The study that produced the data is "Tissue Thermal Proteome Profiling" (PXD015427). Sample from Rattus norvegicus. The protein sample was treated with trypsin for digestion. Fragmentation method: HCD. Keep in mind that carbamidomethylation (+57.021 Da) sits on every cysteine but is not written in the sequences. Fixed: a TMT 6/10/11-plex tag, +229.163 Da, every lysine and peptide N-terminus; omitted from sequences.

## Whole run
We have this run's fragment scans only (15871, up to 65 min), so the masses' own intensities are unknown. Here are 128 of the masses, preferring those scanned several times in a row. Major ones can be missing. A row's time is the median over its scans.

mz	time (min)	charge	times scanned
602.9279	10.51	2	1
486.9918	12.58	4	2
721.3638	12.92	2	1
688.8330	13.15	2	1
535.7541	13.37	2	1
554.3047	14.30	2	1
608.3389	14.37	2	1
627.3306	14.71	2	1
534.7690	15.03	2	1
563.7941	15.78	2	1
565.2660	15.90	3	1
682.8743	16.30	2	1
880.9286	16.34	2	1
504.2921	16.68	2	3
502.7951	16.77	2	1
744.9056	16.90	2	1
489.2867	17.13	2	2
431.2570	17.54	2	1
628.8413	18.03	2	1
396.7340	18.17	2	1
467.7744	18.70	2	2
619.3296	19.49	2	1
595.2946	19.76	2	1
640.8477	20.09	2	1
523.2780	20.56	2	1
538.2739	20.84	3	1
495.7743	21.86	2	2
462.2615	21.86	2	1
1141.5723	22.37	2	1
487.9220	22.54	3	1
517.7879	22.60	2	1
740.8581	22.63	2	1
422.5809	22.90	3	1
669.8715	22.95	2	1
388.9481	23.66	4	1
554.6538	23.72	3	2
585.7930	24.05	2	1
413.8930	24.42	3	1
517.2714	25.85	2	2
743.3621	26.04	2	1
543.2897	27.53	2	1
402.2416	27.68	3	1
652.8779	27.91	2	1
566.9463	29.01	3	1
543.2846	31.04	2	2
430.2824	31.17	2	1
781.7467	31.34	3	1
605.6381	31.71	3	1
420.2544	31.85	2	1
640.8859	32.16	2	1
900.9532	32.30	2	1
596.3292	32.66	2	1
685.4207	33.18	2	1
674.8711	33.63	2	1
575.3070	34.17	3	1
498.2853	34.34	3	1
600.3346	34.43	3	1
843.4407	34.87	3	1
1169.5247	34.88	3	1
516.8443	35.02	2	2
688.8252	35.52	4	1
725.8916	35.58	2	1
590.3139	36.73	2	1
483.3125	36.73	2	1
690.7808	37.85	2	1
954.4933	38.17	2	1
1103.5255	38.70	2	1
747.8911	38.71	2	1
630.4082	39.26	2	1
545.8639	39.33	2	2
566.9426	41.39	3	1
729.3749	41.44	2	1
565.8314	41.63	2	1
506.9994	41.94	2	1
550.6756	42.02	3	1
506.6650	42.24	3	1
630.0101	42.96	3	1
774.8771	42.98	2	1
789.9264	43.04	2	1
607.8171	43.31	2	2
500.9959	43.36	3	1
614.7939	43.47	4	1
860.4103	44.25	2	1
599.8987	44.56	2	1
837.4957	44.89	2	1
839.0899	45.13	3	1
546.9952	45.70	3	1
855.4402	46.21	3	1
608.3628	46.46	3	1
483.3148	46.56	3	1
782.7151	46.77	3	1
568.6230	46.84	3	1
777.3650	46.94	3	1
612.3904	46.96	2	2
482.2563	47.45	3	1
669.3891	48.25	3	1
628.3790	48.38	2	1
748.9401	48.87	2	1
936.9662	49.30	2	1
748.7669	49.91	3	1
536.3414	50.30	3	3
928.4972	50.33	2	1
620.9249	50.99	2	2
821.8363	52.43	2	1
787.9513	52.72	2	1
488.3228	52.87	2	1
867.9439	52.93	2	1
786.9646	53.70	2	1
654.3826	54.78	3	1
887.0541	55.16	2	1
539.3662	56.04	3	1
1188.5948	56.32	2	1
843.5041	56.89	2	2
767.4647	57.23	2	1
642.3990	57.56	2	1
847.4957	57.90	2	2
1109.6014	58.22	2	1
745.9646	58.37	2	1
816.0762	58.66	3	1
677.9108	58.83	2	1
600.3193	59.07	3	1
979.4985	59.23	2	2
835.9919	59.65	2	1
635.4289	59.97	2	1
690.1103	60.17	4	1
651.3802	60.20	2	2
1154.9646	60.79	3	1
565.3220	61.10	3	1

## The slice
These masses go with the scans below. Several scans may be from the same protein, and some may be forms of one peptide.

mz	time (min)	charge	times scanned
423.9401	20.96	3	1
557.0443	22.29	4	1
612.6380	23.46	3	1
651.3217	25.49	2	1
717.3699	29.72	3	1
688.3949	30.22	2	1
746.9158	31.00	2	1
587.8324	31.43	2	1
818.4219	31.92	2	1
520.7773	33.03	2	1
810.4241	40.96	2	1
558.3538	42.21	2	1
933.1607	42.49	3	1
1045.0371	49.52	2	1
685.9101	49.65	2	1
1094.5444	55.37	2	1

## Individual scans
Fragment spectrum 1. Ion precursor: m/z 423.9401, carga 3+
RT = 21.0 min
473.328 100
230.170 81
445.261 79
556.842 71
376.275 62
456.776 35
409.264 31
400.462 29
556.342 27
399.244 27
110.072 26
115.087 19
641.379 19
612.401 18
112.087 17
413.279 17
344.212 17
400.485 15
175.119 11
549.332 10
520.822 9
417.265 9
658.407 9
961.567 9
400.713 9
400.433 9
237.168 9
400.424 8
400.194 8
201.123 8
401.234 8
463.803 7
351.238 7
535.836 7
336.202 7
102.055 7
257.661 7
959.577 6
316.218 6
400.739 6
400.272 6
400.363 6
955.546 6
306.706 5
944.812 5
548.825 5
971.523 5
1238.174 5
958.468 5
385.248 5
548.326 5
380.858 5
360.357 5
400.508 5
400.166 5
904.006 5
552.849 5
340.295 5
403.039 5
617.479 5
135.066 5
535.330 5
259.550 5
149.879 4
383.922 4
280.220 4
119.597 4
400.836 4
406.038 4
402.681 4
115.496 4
Interpretation: NTPVRPK
Confidence: fair
Fragment annotation: 112.09 R-NH3 immonium, 230.17 whole tag, 237.17 y2++, 306.71 y3-NH3++, 316.22 a1, 344.21 b1, 376.28 y1, 399.24 b5++, 413.28 y5++, 417.27 a2, 445.26 b2, 463.80 y6++, 473.33 y2, 612.40 y3-NH3, 641.38 b4

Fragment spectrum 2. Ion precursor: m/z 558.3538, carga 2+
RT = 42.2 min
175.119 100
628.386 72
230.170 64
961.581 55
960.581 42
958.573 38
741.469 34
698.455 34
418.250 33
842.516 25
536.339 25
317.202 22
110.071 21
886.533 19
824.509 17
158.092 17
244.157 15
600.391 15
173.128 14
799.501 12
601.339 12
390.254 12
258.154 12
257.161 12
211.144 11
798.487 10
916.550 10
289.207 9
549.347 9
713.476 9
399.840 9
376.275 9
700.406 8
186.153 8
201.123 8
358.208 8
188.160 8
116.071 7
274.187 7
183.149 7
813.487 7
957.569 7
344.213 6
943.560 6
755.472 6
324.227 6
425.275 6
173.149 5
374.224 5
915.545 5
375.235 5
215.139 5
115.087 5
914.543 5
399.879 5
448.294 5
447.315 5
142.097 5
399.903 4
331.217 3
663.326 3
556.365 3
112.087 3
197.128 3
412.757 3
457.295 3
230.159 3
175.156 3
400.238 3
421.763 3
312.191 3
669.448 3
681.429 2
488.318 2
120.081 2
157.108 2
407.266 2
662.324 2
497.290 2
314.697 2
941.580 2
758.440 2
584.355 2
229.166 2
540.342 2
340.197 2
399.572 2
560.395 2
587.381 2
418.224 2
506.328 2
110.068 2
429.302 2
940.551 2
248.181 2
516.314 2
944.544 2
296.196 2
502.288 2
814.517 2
Interpretation: no confident match

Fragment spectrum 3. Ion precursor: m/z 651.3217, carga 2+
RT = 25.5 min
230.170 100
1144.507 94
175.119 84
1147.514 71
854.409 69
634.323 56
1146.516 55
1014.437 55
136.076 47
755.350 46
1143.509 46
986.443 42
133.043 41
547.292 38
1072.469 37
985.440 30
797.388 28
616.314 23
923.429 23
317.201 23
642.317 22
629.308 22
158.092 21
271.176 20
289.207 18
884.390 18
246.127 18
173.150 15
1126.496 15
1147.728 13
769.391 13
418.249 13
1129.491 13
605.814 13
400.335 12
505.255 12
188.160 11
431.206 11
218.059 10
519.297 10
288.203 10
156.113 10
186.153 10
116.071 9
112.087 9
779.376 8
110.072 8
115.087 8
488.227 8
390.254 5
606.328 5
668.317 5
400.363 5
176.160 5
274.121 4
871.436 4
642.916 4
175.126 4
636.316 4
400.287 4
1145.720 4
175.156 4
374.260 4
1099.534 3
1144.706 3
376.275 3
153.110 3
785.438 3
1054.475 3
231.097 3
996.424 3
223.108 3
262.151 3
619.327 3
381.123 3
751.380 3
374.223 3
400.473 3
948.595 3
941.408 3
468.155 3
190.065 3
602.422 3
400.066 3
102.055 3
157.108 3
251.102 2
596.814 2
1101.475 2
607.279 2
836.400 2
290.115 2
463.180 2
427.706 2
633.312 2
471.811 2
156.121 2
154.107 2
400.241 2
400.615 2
Interpretation: STESYGCIR
Confidence: firm
Fragment annotation: 102.06 E immonium, 112.09 R-NH3 immonium, 133.04 C(cam) immonium, 136.08 Y immonium, 157.11 y1-H2O, 158.09 y1-NH3, 175.12 y1, 190.07 int(GC-CO), 218.06 int(GC), 223.11 int(SY-CO), 230.17 whole tag, 231.10 int(TE), 246.13 int(CI-CO), 251.10 int(SY), 271.18 y2-NH3, 274.12 int(CI), 288.20 y2, 289.21 a1, 317.20 b1, 381.12 int(YGC), 390.25 a2, 400.24 b2-H2O, 418.25 b2, 431.21 y3-NH3, 468.16 int(SYGC), 488.23 y4-NH3, 505.26 y4, 519.30 a3, 547.29 b3, 606.33 a4, 616.31 b4-H2O, 634.32 b4, 642.32 precursor-H2O++, 668.32 y5, 755.35 y6, 769.39 a5, 779.38 b5-H2O, 797.39 b5, 836.40 b6-H2O, 854.41 b6, 884.39 y7, 985.44 y8, 986.44 a7, 996.42 b7-H2O, 1014.44 b7

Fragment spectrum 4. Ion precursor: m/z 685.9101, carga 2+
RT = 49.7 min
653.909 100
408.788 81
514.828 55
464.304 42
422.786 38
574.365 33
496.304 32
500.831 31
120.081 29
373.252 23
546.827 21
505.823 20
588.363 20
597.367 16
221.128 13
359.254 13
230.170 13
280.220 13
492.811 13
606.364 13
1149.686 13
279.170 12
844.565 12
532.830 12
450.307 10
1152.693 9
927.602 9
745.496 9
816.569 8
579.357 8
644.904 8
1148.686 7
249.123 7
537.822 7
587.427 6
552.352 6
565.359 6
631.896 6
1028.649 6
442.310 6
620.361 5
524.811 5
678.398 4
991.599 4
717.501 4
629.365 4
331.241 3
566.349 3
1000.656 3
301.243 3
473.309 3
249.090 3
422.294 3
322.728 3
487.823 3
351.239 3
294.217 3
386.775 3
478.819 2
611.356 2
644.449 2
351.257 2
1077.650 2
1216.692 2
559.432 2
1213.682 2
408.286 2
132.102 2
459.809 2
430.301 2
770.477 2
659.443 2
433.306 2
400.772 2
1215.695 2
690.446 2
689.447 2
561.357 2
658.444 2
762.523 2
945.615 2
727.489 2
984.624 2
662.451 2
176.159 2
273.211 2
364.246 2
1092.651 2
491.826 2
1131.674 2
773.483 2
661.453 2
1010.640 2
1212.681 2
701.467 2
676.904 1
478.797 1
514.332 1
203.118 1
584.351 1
Interpretation: KGTVM[Oxidation]TFL
Confidence: firm
Fragment annotation: 120.08 F immonium, 132.10 y1, 230.17 whole tag, 279.17 y2, 422.79 b4++, 496.30 b5++, 537.82 b6-H2O++, 546.83 b6++, 559.43 a1, 587.43 b1, 611.36 b7-H2O++, 620.36 b7++, 644.45 b2, 653.91 precursor-CH4SO++, 676.90 precursor-H2O++, 717.50 a3, 727.49 b3-H2O, 745.50 b3, 816.57 a4, 844.57 b4, 927.60 b5-CH4SO, 991.60 b5, 1028.65 b6-CH4SO, 1092.65 b6

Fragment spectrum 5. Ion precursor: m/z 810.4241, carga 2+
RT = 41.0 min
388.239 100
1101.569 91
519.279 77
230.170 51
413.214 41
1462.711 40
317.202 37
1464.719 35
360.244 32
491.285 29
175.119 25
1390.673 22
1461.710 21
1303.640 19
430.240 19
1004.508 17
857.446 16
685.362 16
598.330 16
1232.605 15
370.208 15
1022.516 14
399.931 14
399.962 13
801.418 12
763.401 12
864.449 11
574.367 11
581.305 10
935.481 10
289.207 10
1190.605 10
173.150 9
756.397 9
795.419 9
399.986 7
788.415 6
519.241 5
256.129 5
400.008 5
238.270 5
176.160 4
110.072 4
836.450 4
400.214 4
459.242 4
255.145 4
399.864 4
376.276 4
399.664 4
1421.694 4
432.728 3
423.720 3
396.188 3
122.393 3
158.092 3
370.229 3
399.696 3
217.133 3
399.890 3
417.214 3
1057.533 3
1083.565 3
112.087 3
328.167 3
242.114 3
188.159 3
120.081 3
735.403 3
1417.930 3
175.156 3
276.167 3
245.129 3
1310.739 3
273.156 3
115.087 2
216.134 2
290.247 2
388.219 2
Interpretation: SAMPFTASPAPGTR
Confidence: firm
Fragment annotation: 112.09 R-NH3 immonium, 120.08 F immonium, 158.09 y1-NH3, 175.12 y1, 217.13 int(PF-CO), 230.17 whole tag, 245.13 int(PF), 256.13 int(ASP), 276.17 y2, 289.21 a1, 317.20 b1, 360.24 a2, 370.23 b2-H2O, 388.24 b2, 413.21 y4-NH3, 417.21 int(PFTA), 430.24 y4, 491.29 a3, 519.28 b3, 581.31 y6-NH3, 598.33 y6, 685.36 y7, 735.40 a5, 756.40 y8, 763.40 b5, 801.42 precursor-H2O++, 836.45 a6, 857.45 y9, 864.45 b6, 935.48 b7, 1004.51 y10, 1022.52 b8, 1083.57 y11-H2O, 1101.57 y11, 1190.61 b10, 1232.61 y12, 1303.64 y13

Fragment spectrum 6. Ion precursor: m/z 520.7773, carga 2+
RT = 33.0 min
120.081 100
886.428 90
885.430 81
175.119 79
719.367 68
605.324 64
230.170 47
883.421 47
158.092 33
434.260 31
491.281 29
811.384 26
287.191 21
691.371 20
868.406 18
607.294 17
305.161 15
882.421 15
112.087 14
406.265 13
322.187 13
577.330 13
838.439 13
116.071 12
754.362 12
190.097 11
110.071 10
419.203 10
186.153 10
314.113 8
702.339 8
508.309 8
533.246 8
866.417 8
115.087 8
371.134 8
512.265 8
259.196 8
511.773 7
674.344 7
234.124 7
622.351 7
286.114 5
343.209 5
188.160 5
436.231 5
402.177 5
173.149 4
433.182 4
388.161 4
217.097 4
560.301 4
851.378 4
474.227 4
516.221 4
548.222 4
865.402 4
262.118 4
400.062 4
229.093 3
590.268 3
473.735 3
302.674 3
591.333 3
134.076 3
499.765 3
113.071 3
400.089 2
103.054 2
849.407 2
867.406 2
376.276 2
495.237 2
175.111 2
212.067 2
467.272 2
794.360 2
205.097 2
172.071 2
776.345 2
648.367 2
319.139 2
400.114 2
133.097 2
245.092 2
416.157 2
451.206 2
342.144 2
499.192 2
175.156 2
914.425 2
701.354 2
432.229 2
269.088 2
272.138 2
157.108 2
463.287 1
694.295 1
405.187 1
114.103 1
Interpretation: GFGNNFR
Confidence: firm
Fragment annotation: 112.09 R-NH3 immonium, 120.08 F immonium, 157.11 y1-H2O, 158.09 y1-NH3, 172.07 int(GN), 175.12 y1, 205.10 int(FG), 229.09 int(NN), 230.17 whole tag, 234.12 int(NF-CO), 259.20 a1, 262.12 int(NF), 286.11 int(GNN), 287.19 b1, 305.16 y2-NH3, 319.14 int(FGN), 322.19 y2, 406.27 a2, 419.20 y3-NH3, 433.18 int(FGNN), 434.26 b2, 436.23 y3, 463.29 a3, 491.28 b3, 511.77 precursor-H2O++, 512.27 precursor-NH3++, 533.25 y4-NH3, 577.33 a4, 590.27 y5-NH3, 605.32 b4, 607.29 y5, 691.37 a5, 701.35 b5-H2O, 702.34 b5-NH3, 719.37 b5, 754.36 y6, 849.41 b6-NH3

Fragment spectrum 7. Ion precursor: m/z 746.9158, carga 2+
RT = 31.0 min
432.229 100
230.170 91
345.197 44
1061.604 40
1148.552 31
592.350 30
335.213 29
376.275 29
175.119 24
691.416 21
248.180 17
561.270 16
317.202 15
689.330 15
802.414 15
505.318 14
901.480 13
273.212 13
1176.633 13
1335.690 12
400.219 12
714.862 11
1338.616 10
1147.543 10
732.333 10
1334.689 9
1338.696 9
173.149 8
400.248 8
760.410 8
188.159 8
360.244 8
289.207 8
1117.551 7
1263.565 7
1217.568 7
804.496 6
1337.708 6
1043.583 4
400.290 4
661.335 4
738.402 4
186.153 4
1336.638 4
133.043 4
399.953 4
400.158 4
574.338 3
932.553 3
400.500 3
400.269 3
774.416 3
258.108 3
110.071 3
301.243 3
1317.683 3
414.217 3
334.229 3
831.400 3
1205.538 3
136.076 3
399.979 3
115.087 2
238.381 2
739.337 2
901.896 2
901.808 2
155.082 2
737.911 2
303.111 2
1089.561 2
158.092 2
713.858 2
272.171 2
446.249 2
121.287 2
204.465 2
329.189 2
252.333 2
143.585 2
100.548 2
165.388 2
Interpretation: SN[Deamidated]EQIVSEK
Confidence: firm
Fragment annotation: 230.17 whole tag, 258.11 int(EQ), 289.21 a1, 317.20 b1, 376.28 y1, 414.22 b2-H2O, 432.23 b2, 505.32 y2, 561.27 b3, 574.34 y3-H2O, 592.35 y3, 661.34 a4, 689.33 b4, 691.42 y4, 737.91 precursor-H2O++, 738.40 precursor-NH3++, 774.42 a5, 802.41 b5, 804.50 y5, 901.48 b6, 932.55 y6, 1043.58 y7-H2O, 1061.60 y7, 1089.56 a8, 1117.55 b8, 1176.63 y8

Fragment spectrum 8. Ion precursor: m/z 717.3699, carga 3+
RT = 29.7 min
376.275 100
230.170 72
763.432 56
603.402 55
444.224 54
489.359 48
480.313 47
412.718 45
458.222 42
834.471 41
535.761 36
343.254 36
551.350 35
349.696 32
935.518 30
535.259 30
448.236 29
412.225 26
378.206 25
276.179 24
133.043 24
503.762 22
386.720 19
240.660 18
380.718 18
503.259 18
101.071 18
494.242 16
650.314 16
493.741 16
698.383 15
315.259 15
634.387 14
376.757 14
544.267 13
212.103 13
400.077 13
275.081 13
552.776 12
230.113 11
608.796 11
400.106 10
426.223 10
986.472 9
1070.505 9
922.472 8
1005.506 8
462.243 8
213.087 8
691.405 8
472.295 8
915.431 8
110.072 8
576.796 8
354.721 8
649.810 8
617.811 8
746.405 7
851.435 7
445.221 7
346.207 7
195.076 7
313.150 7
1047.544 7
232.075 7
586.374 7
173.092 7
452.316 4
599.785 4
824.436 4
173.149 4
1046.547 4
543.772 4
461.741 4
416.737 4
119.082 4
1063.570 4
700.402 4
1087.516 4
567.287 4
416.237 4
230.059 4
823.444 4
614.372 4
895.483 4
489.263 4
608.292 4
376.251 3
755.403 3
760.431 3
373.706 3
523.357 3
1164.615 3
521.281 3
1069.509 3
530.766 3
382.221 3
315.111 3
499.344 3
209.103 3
Interpretation: IHAM[Oxidation]GCATQTACNLK
Confidence: firm
Fragment annotation: 101.07 Q immonium, 110.07 H immonium, 133.04 C(cam) immonium, 173.09 int(AT), 209.10 int(HA), 212.10 int(TQ-H2O), 230.11 int(TQ), 230.17 whole tag, 232.08 int(CA), 240.66 b2++, 275.08 int(CN), 276.18 b3++, 315.26 a1, 343.25 b1, 349.70 b4++, 373.71 y4-NH3++, 376.28 y1, 378.21 b5++, 382.22 y4++, 452.32 a2, 458.22 b6++, 480.31 b2, 489.36 y2, 493.74 b7++, 494.24 b7++ isotope, 523.36 a3, 535.26 b8-H2O++, 535.76 b8-H2O++ isotope, 544.27 b8++, 551.35 b3, 586.37 y3-NH3, 599.79 b9-NH3++, 603.40 y3, 608.29 b9++, 634.39 b4-CH4SO, 649.81 b10-H2O++, 691.41 b5-CH4SO, 698.38 b4, 746.41 y4-NH3, 755.40 b5, 763.43 y4, 834.47 y5, 851.44 b6-CH4SO, 915.43 b6, 922.47 b7-CH4SO, 935.52 y6, 986.47 b7, 1046.55 y7-NH3, 1063.57 y7, 1069.51 b8-H2O, 1087.52 b8, 1164.62 y8

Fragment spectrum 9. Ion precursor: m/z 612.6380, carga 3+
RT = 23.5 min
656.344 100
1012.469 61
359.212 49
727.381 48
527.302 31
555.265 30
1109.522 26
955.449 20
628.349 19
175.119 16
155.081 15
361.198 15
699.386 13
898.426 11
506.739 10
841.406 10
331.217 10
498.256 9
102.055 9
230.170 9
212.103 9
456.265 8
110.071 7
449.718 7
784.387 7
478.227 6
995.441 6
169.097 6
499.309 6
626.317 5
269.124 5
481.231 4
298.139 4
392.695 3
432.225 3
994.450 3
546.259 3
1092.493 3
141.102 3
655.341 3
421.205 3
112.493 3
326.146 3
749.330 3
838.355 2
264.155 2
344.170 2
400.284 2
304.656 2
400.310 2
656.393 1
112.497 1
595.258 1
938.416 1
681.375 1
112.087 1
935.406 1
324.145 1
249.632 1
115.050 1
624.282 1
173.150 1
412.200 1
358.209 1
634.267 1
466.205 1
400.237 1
Interpretation: EPAEAPGGGGGTQHWR
Confidence: firm
Fragment annotation: 102.06 E immonium, 110.07 H immonium, 112.09 R-NH3 immonium, 115.05 int(GG), 141.10 int(PA-CO), 155.08 int(PG), 169.10 int(PA), 175.12 y1, 212.10 int(PGG), 230.17 whole tag, 249.63 y3++, 269.12 int(PGGG), 298.14 int(PAE), 324.15 int(HW), 326.15 int(PGGGG), 331.22 a1, 344.17 y2-NH3, 359.21 b1, 361.20 y2, 392.70 y6++, 412.20 y7-H2O++, 421.21 y7++, 449.72 y8++, 456.27 b2, 478.23 y9++, 481.23 y3-NH3, 498.26 y3, 499.31 a3, 506.74 y10++, 527.30 b3, 546.26 y11-H2O++, 555.27 y11++, 626.32 y4, 628.35 a4, 656.34 b4, 699.39 a5, 727.38 b5, 784.39 y6, 841.41 y7, 898.43 y8, 938.42 y9-NH3, 955.45 y9, 994.45 y10-H2O, 995.44 y10-NH3, 1012.47 y10, 1092.49 y11-NH3

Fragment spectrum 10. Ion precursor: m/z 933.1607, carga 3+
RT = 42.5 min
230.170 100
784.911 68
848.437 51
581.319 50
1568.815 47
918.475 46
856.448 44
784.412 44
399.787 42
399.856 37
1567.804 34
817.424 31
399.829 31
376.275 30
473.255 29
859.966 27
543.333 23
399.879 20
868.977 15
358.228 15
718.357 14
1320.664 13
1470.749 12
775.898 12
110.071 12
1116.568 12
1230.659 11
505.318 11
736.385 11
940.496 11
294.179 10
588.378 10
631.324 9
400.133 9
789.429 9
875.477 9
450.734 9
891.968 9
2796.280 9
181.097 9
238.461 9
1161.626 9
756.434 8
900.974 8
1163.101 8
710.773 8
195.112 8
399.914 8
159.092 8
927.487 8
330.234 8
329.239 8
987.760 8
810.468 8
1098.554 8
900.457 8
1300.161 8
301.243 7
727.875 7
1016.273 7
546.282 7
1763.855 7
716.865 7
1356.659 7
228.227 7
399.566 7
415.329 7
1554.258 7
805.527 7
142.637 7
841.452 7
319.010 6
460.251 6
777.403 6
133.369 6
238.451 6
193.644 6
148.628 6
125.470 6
Interpretation: QDGTSVTPTLPPPDLEREEEK with an M+1 precursor
Confidence: firm
Fragment annotation: 230.17 whole tag, 330.23 a1, 358.23 b1, 376.28 y1, 460.25 y5++, 473.26 b2, 505.32 y2, 581.32 y7++, 631.32 b4, 718.36 b5, 775.90 y11-NH3++, 784.41 y11++, 784.91 y11++ isotope, 789.43 a6, 817.42 b6, 900.46 b7-H2O, 918.48 b7, 1098.55 b9-H2O, 1116.57 b9, 1161.63 y7, 1470.75 y10, 1567.80 y11, 1568.82 y11 isotope

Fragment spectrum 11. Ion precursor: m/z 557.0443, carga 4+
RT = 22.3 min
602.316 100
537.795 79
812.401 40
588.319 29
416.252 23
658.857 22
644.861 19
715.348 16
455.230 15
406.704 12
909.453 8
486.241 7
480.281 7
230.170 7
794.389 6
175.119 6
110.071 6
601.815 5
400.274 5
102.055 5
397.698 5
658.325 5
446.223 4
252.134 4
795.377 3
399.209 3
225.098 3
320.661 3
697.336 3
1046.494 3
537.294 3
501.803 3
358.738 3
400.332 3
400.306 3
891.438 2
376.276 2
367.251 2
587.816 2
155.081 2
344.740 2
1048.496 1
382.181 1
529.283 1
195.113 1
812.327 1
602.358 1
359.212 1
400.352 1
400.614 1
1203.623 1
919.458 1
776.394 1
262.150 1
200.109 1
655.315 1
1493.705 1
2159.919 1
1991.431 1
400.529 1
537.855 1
Interpretation: EKDQDELPPGTASHSR
Confidence: firm
Fragment annotation: 102.06 E immonium, 110.07 H immonium, 155.08 int(PG), 175.12 y1, 195.11 int(PP), 200.11 y3++, 225.10 int(SH), 230.17 whole tag, 252.13 int(PPG), 262.15 y2, 320.66 y6-H2O++, 358.74 b2++, 359.21 b1, 382.18 y3-NH3, 397.70 y8-H2O++, 399.21 y3, 406.70 y8++, 416.25 b3++, 446.22 y9-H2O++, 455.23 y9++, 480.28 b4++, 486.24 y4, 529.28 b5-NH3++, 537.80 b5++, 602.32 b6++, 658.33 y6, 658.86 b7++, 697.34 y7-H2O, 715.35 y7, 794.39 y8-H2O, 795.38 y8-NH3, 812.40 y8, 891.44 y9-H2O, 909.45 y9, 1203.62 b6

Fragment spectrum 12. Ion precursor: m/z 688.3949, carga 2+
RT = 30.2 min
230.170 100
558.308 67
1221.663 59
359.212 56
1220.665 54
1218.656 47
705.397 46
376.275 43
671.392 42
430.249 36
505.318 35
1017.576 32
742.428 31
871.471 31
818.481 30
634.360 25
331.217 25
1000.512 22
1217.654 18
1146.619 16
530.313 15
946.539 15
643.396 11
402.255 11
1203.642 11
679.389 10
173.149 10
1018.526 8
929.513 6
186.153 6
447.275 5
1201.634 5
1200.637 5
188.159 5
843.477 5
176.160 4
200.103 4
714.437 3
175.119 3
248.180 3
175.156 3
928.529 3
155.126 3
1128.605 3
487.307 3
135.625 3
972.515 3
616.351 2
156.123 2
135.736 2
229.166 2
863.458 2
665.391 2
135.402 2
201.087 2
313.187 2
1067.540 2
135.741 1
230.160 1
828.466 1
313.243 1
Interpretation: EAQLAEEK
Confidence: firm
Fragment annotation: 200.10 int(AQ), 201.09 int(AE), 230.17 whole tag, 313.19 int(AQL), 331.22 a1, 359.21 b1, 376.28 y1, 402.26 a2, 430.25 b2, 487.31 y2-H2O, 505.32 y2, 530.31 a3, 558.31 b3, 616.35 y3-H2O, 634.36 y3, 643.40 a4, 671.39 b4, 679.39 precursor-H2O++, 705.40 y4, 714.44 a5, 742.43 b5, 818.48 y5, 843.48 a6, 871.47 b6, 928.53 y6-H2O, 929.51 y6-NH3, 946.54 y6, 972.52 a7, 1000.51 b7, 1017.58 y7

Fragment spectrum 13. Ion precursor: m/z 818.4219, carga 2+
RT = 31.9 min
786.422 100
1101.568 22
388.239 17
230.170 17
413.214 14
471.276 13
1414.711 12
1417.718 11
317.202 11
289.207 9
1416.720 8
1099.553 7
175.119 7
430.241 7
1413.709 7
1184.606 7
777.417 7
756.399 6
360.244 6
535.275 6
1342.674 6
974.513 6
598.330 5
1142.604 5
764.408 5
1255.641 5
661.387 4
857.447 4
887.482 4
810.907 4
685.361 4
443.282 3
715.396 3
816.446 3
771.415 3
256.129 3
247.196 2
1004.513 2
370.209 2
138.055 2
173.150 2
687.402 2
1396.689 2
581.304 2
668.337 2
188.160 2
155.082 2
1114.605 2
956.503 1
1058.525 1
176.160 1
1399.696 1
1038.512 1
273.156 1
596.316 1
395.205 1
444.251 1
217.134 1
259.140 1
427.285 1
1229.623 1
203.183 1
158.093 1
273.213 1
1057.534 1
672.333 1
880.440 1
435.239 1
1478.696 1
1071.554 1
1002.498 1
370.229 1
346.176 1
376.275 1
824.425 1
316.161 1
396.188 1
Against scan 5, this peptide measures about 16.00 Da heavier. Recurring here: that scan's y1, y4, y6, y7, y8, y9, y10 and y11. Shifted by that mass: scan 5's b3 to 535.28, b6 to 880.44, b8 to 1038.51.
Interpretation: SAM[Oxidation]PFTASPAPGTR
Confidence: firm
Fragment annotation: 158.09 y1-NH3, 175.12 y1, 230.17 whole tag, 256.13 int(ASP), 259.14 y2-NH3, 289.21 a1, 316.16 y3-NH3, 317.20 b1, 346.18 int(PFT), 360.24 a2, 370.23 b2-H2O, 388.24 b2, 413.21 y4-NH3, 430.24 y4, 471.28 b3-CH4SO, 535.28 b3, 581.30 y6-NH3, 598.33 y6, 668.34 y7-NH3, 685.36 y7, 715.40 b5-CH4SO, 756.40 y8, 786.42 precursor-CH4SO++, 816.45 b6-CH4SO, 857.45 y9, 880.44 b6, 887.48 b7-CH4SO, 974.51 b8-CH4SO, 1004.51 y10, 1038.51 b8, 1101.57 y11, 1142.60 b10-CH4SO, 1184.61 y12-CH4SO, 1255.64 y13-CH4SO, 1342.67 b12-H2O

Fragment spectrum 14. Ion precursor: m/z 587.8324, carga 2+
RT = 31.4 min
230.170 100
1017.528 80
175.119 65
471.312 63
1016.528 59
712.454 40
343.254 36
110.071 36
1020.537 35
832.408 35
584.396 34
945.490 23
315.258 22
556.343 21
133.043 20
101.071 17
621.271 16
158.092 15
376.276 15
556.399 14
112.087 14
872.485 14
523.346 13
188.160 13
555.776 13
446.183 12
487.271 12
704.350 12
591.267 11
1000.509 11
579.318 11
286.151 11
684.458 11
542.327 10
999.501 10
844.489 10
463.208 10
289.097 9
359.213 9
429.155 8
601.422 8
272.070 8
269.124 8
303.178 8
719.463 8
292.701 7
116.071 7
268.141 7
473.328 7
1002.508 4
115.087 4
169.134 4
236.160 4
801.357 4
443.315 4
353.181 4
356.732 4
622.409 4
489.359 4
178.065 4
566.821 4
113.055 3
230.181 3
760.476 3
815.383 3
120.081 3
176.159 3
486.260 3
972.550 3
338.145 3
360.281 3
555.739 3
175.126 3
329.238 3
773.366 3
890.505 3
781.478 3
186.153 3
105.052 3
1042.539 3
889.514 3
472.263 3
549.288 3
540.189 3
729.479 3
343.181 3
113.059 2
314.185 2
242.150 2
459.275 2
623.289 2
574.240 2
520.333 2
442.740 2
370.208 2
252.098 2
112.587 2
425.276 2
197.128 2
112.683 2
Interpretation: LQLQCQR
Confidence: firm
Fragment annotation: 101.07 Q immonium, 112.09 R-NH3 immonium, 133.04 C(cam) immonium, 158.09 y1-NH3, 175.12 y1, 230.17 whole tag, 286.15 y2-NH3, 303.18 y2, 315.26 a1, 343.25 b1, 370.21 int(QLQ), 443.32 a2, 446.18 y3-NH3, 463.21 y3, 471.31 b2, 556.40 a3, 574.24 y4-NH3, 579.32 precursor-NH3++, 584.40 b3, 591.27 y4, 684.46 a4, 704.35 y5, 712.45 b4, 815.38 y6-NH3, 832.41 y6, 844.49 a5, 872.49 b5

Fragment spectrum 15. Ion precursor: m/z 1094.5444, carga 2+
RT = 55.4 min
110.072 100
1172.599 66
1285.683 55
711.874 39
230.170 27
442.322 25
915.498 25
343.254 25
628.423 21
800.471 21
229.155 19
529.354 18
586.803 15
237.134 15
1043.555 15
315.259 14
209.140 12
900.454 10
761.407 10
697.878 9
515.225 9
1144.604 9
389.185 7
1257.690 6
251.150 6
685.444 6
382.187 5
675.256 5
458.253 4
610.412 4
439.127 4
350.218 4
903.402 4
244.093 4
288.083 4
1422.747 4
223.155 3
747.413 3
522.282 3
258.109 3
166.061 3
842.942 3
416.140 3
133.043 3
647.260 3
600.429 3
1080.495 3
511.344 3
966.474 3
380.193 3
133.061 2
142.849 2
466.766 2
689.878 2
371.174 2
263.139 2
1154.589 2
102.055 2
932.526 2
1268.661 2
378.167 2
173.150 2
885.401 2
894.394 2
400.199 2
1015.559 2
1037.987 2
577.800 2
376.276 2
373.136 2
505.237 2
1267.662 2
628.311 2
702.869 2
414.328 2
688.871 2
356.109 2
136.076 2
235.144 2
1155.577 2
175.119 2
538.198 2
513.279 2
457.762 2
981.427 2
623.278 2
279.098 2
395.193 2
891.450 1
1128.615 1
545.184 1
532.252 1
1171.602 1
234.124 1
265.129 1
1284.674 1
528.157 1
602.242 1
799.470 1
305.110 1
Interpretation: IVSVGDDQEIHVYDCPI
Confidence: firm
Fragment annotation: 102.06 E immonium, 110.07 H immonium, 133.04 C(cam) immonium, 136.08 Y immonium, 209.14 int(HV-CO), 223.16 int(IH-CO), 229.16 y2, 230.17 whole tag, 235.14 int(VY-CO), 237.13 int(HV), 244.09 int(DQ), 251.15 int(IH), 258.11 int(QE), 263.14 int(VY), 279.10 int(YD), 288.08 int(GDD), 315.26 a1, 343.25 b1, 350.22 int(IHV), 371.17 y3-H2O, 373.14 int(DQE), 378.17 int(VYD), 380.19 int(EIH), 389.19 y3, 400.20 int(HVY), 414.33 a2, 416.14 int(GDDQ), 439.13 int(YDC), 442.32 b2, 511.34 b3-H2O, 513.28 int(IHVY), 515.23 int(HVYD), 529.35 b3, 538.20 int(VYDC), 600.43 a4, 610.41 b4-H2O, 628.42 b4, 685.44 b5, 702.87 b11-H2O++, 711.87 b11++, 761.41 b12++, 800.47 b6, 842.94 b13++, 891.45 b14-H2O++, 900.45 b14++, 903.40 y7, 915.50 b7, 1015.56 a8, 1043.56 b8, 1144.60 a9, 1154.59 b9-H2O, 1155.58 b9-NH3, 1172.60 b9, 1257.69 a10, 1267.66 b10-H2O, 1268.66 b10-NH3, 1285.68 b10, 1422.75 b11

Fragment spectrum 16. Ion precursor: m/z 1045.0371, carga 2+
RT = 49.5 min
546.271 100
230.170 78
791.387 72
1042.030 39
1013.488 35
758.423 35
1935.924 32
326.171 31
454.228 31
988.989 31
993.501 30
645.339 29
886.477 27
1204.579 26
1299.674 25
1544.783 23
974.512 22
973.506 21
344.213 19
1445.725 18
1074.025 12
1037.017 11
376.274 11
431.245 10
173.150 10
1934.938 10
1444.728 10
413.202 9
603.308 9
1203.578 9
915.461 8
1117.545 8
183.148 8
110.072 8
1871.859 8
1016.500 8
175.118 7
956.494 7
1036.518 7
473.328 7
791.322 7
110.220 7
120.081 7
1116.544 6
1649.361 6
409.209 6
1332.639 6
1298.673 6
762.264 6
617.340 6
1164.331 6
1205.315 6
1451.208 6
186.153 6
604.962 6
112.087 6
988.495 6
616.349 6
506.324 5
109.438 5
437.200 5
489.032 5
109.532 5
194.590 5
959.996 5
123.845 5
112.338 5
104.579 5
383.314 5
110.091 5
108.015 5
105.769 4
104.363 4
Interpretation: NSDVLQSPLDSTARDEL
Confidence: firm
Fragment annotation: 112.09 R-NH3 immonium, 230.17 whole tag, 326.17 int(PLD), 344.21 b1, 413.20 int(SPLD), 431.25 b2, 546.27 b3, 603.31 y5, 617.34 a4, 645.34 b4, 758.42 b5, 791.39 y7, 886.48 b6, 956.49 b7-NH3, 973.51 b7, 974.51 b7 isotope, 1036.52 precursor-NH3++, 1037.02 precursor-NH3++ isotope, 1116.54 y10, 1117.55 y10 isotope, 1203.58 y11, 1298.67 b10, 1444.73 y13

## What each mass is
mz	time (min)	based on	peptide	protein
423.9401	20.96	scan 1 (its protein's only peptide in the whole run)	NTPVRPK (uncertain)	Peak1, if the peptide is right (rests on one peptide)
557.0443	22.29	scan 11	EKDQDELPPGTASHSR	Safb2
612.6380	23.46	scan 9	EPAEAPGGGGGTQHWR	Safb2
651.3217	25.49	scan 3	STESYGCIR	Protein RoBo-1 (O55006)
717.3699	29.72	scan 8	IHAM[Oxidation]GCATQTACNLK	Protein RoBo-1 (O55006)
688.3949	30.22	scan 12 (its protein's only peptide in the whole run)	EAQLAEEK	Bicd2 (rests on one peptide)
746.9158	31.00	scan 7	SN[Deamidated]EQIVSEK	Cast
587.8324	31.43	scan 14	LQLQCQR	Safb2
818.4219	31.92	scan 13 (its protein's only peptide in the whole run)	SAM[Oxidation]PFTASPAPGTR	Pdlim1 (rests on one peptide)
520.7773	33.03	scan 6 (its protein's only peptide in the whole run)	GFGNNFR	Hexb (rests on one peptide)
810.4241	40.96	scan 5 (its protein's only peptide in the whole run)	SAMPFTASPAPGTR	Pdlim1 (rests on one peptide)
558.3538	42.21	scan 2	unassigned	-
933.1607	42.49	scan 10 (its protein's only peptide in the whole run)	QDGTSVTPTLPPPDLEREEEK with an M+1 precursor	Peak1 (rests on one peptide)
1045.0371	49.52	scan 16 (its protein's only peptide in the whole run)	NSDVLQSPLDSTARDEL	Colgalt1 (rests on one peptide)
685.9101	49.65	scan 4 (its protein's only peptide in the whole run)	KGTVM[Oxidation]TFL	Ddt (rests on one peptide)
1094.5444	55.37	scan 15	IVSVGDDQEIHVYDCPI	Skic8

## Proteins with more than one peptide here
- Scans 3 and 8: 2 peptides of Protein RoBo-1 (O55006). These scans cover residues 23-31 and 166-180 of its 240 residues.
- Scans 9, 11 and 14: 3 peptides of Scaffold attachment factor B2 (Safb2, A0A8I6AJV7). These scans cover residues 313-328, 587-602 and 712-718 of its 992 residues.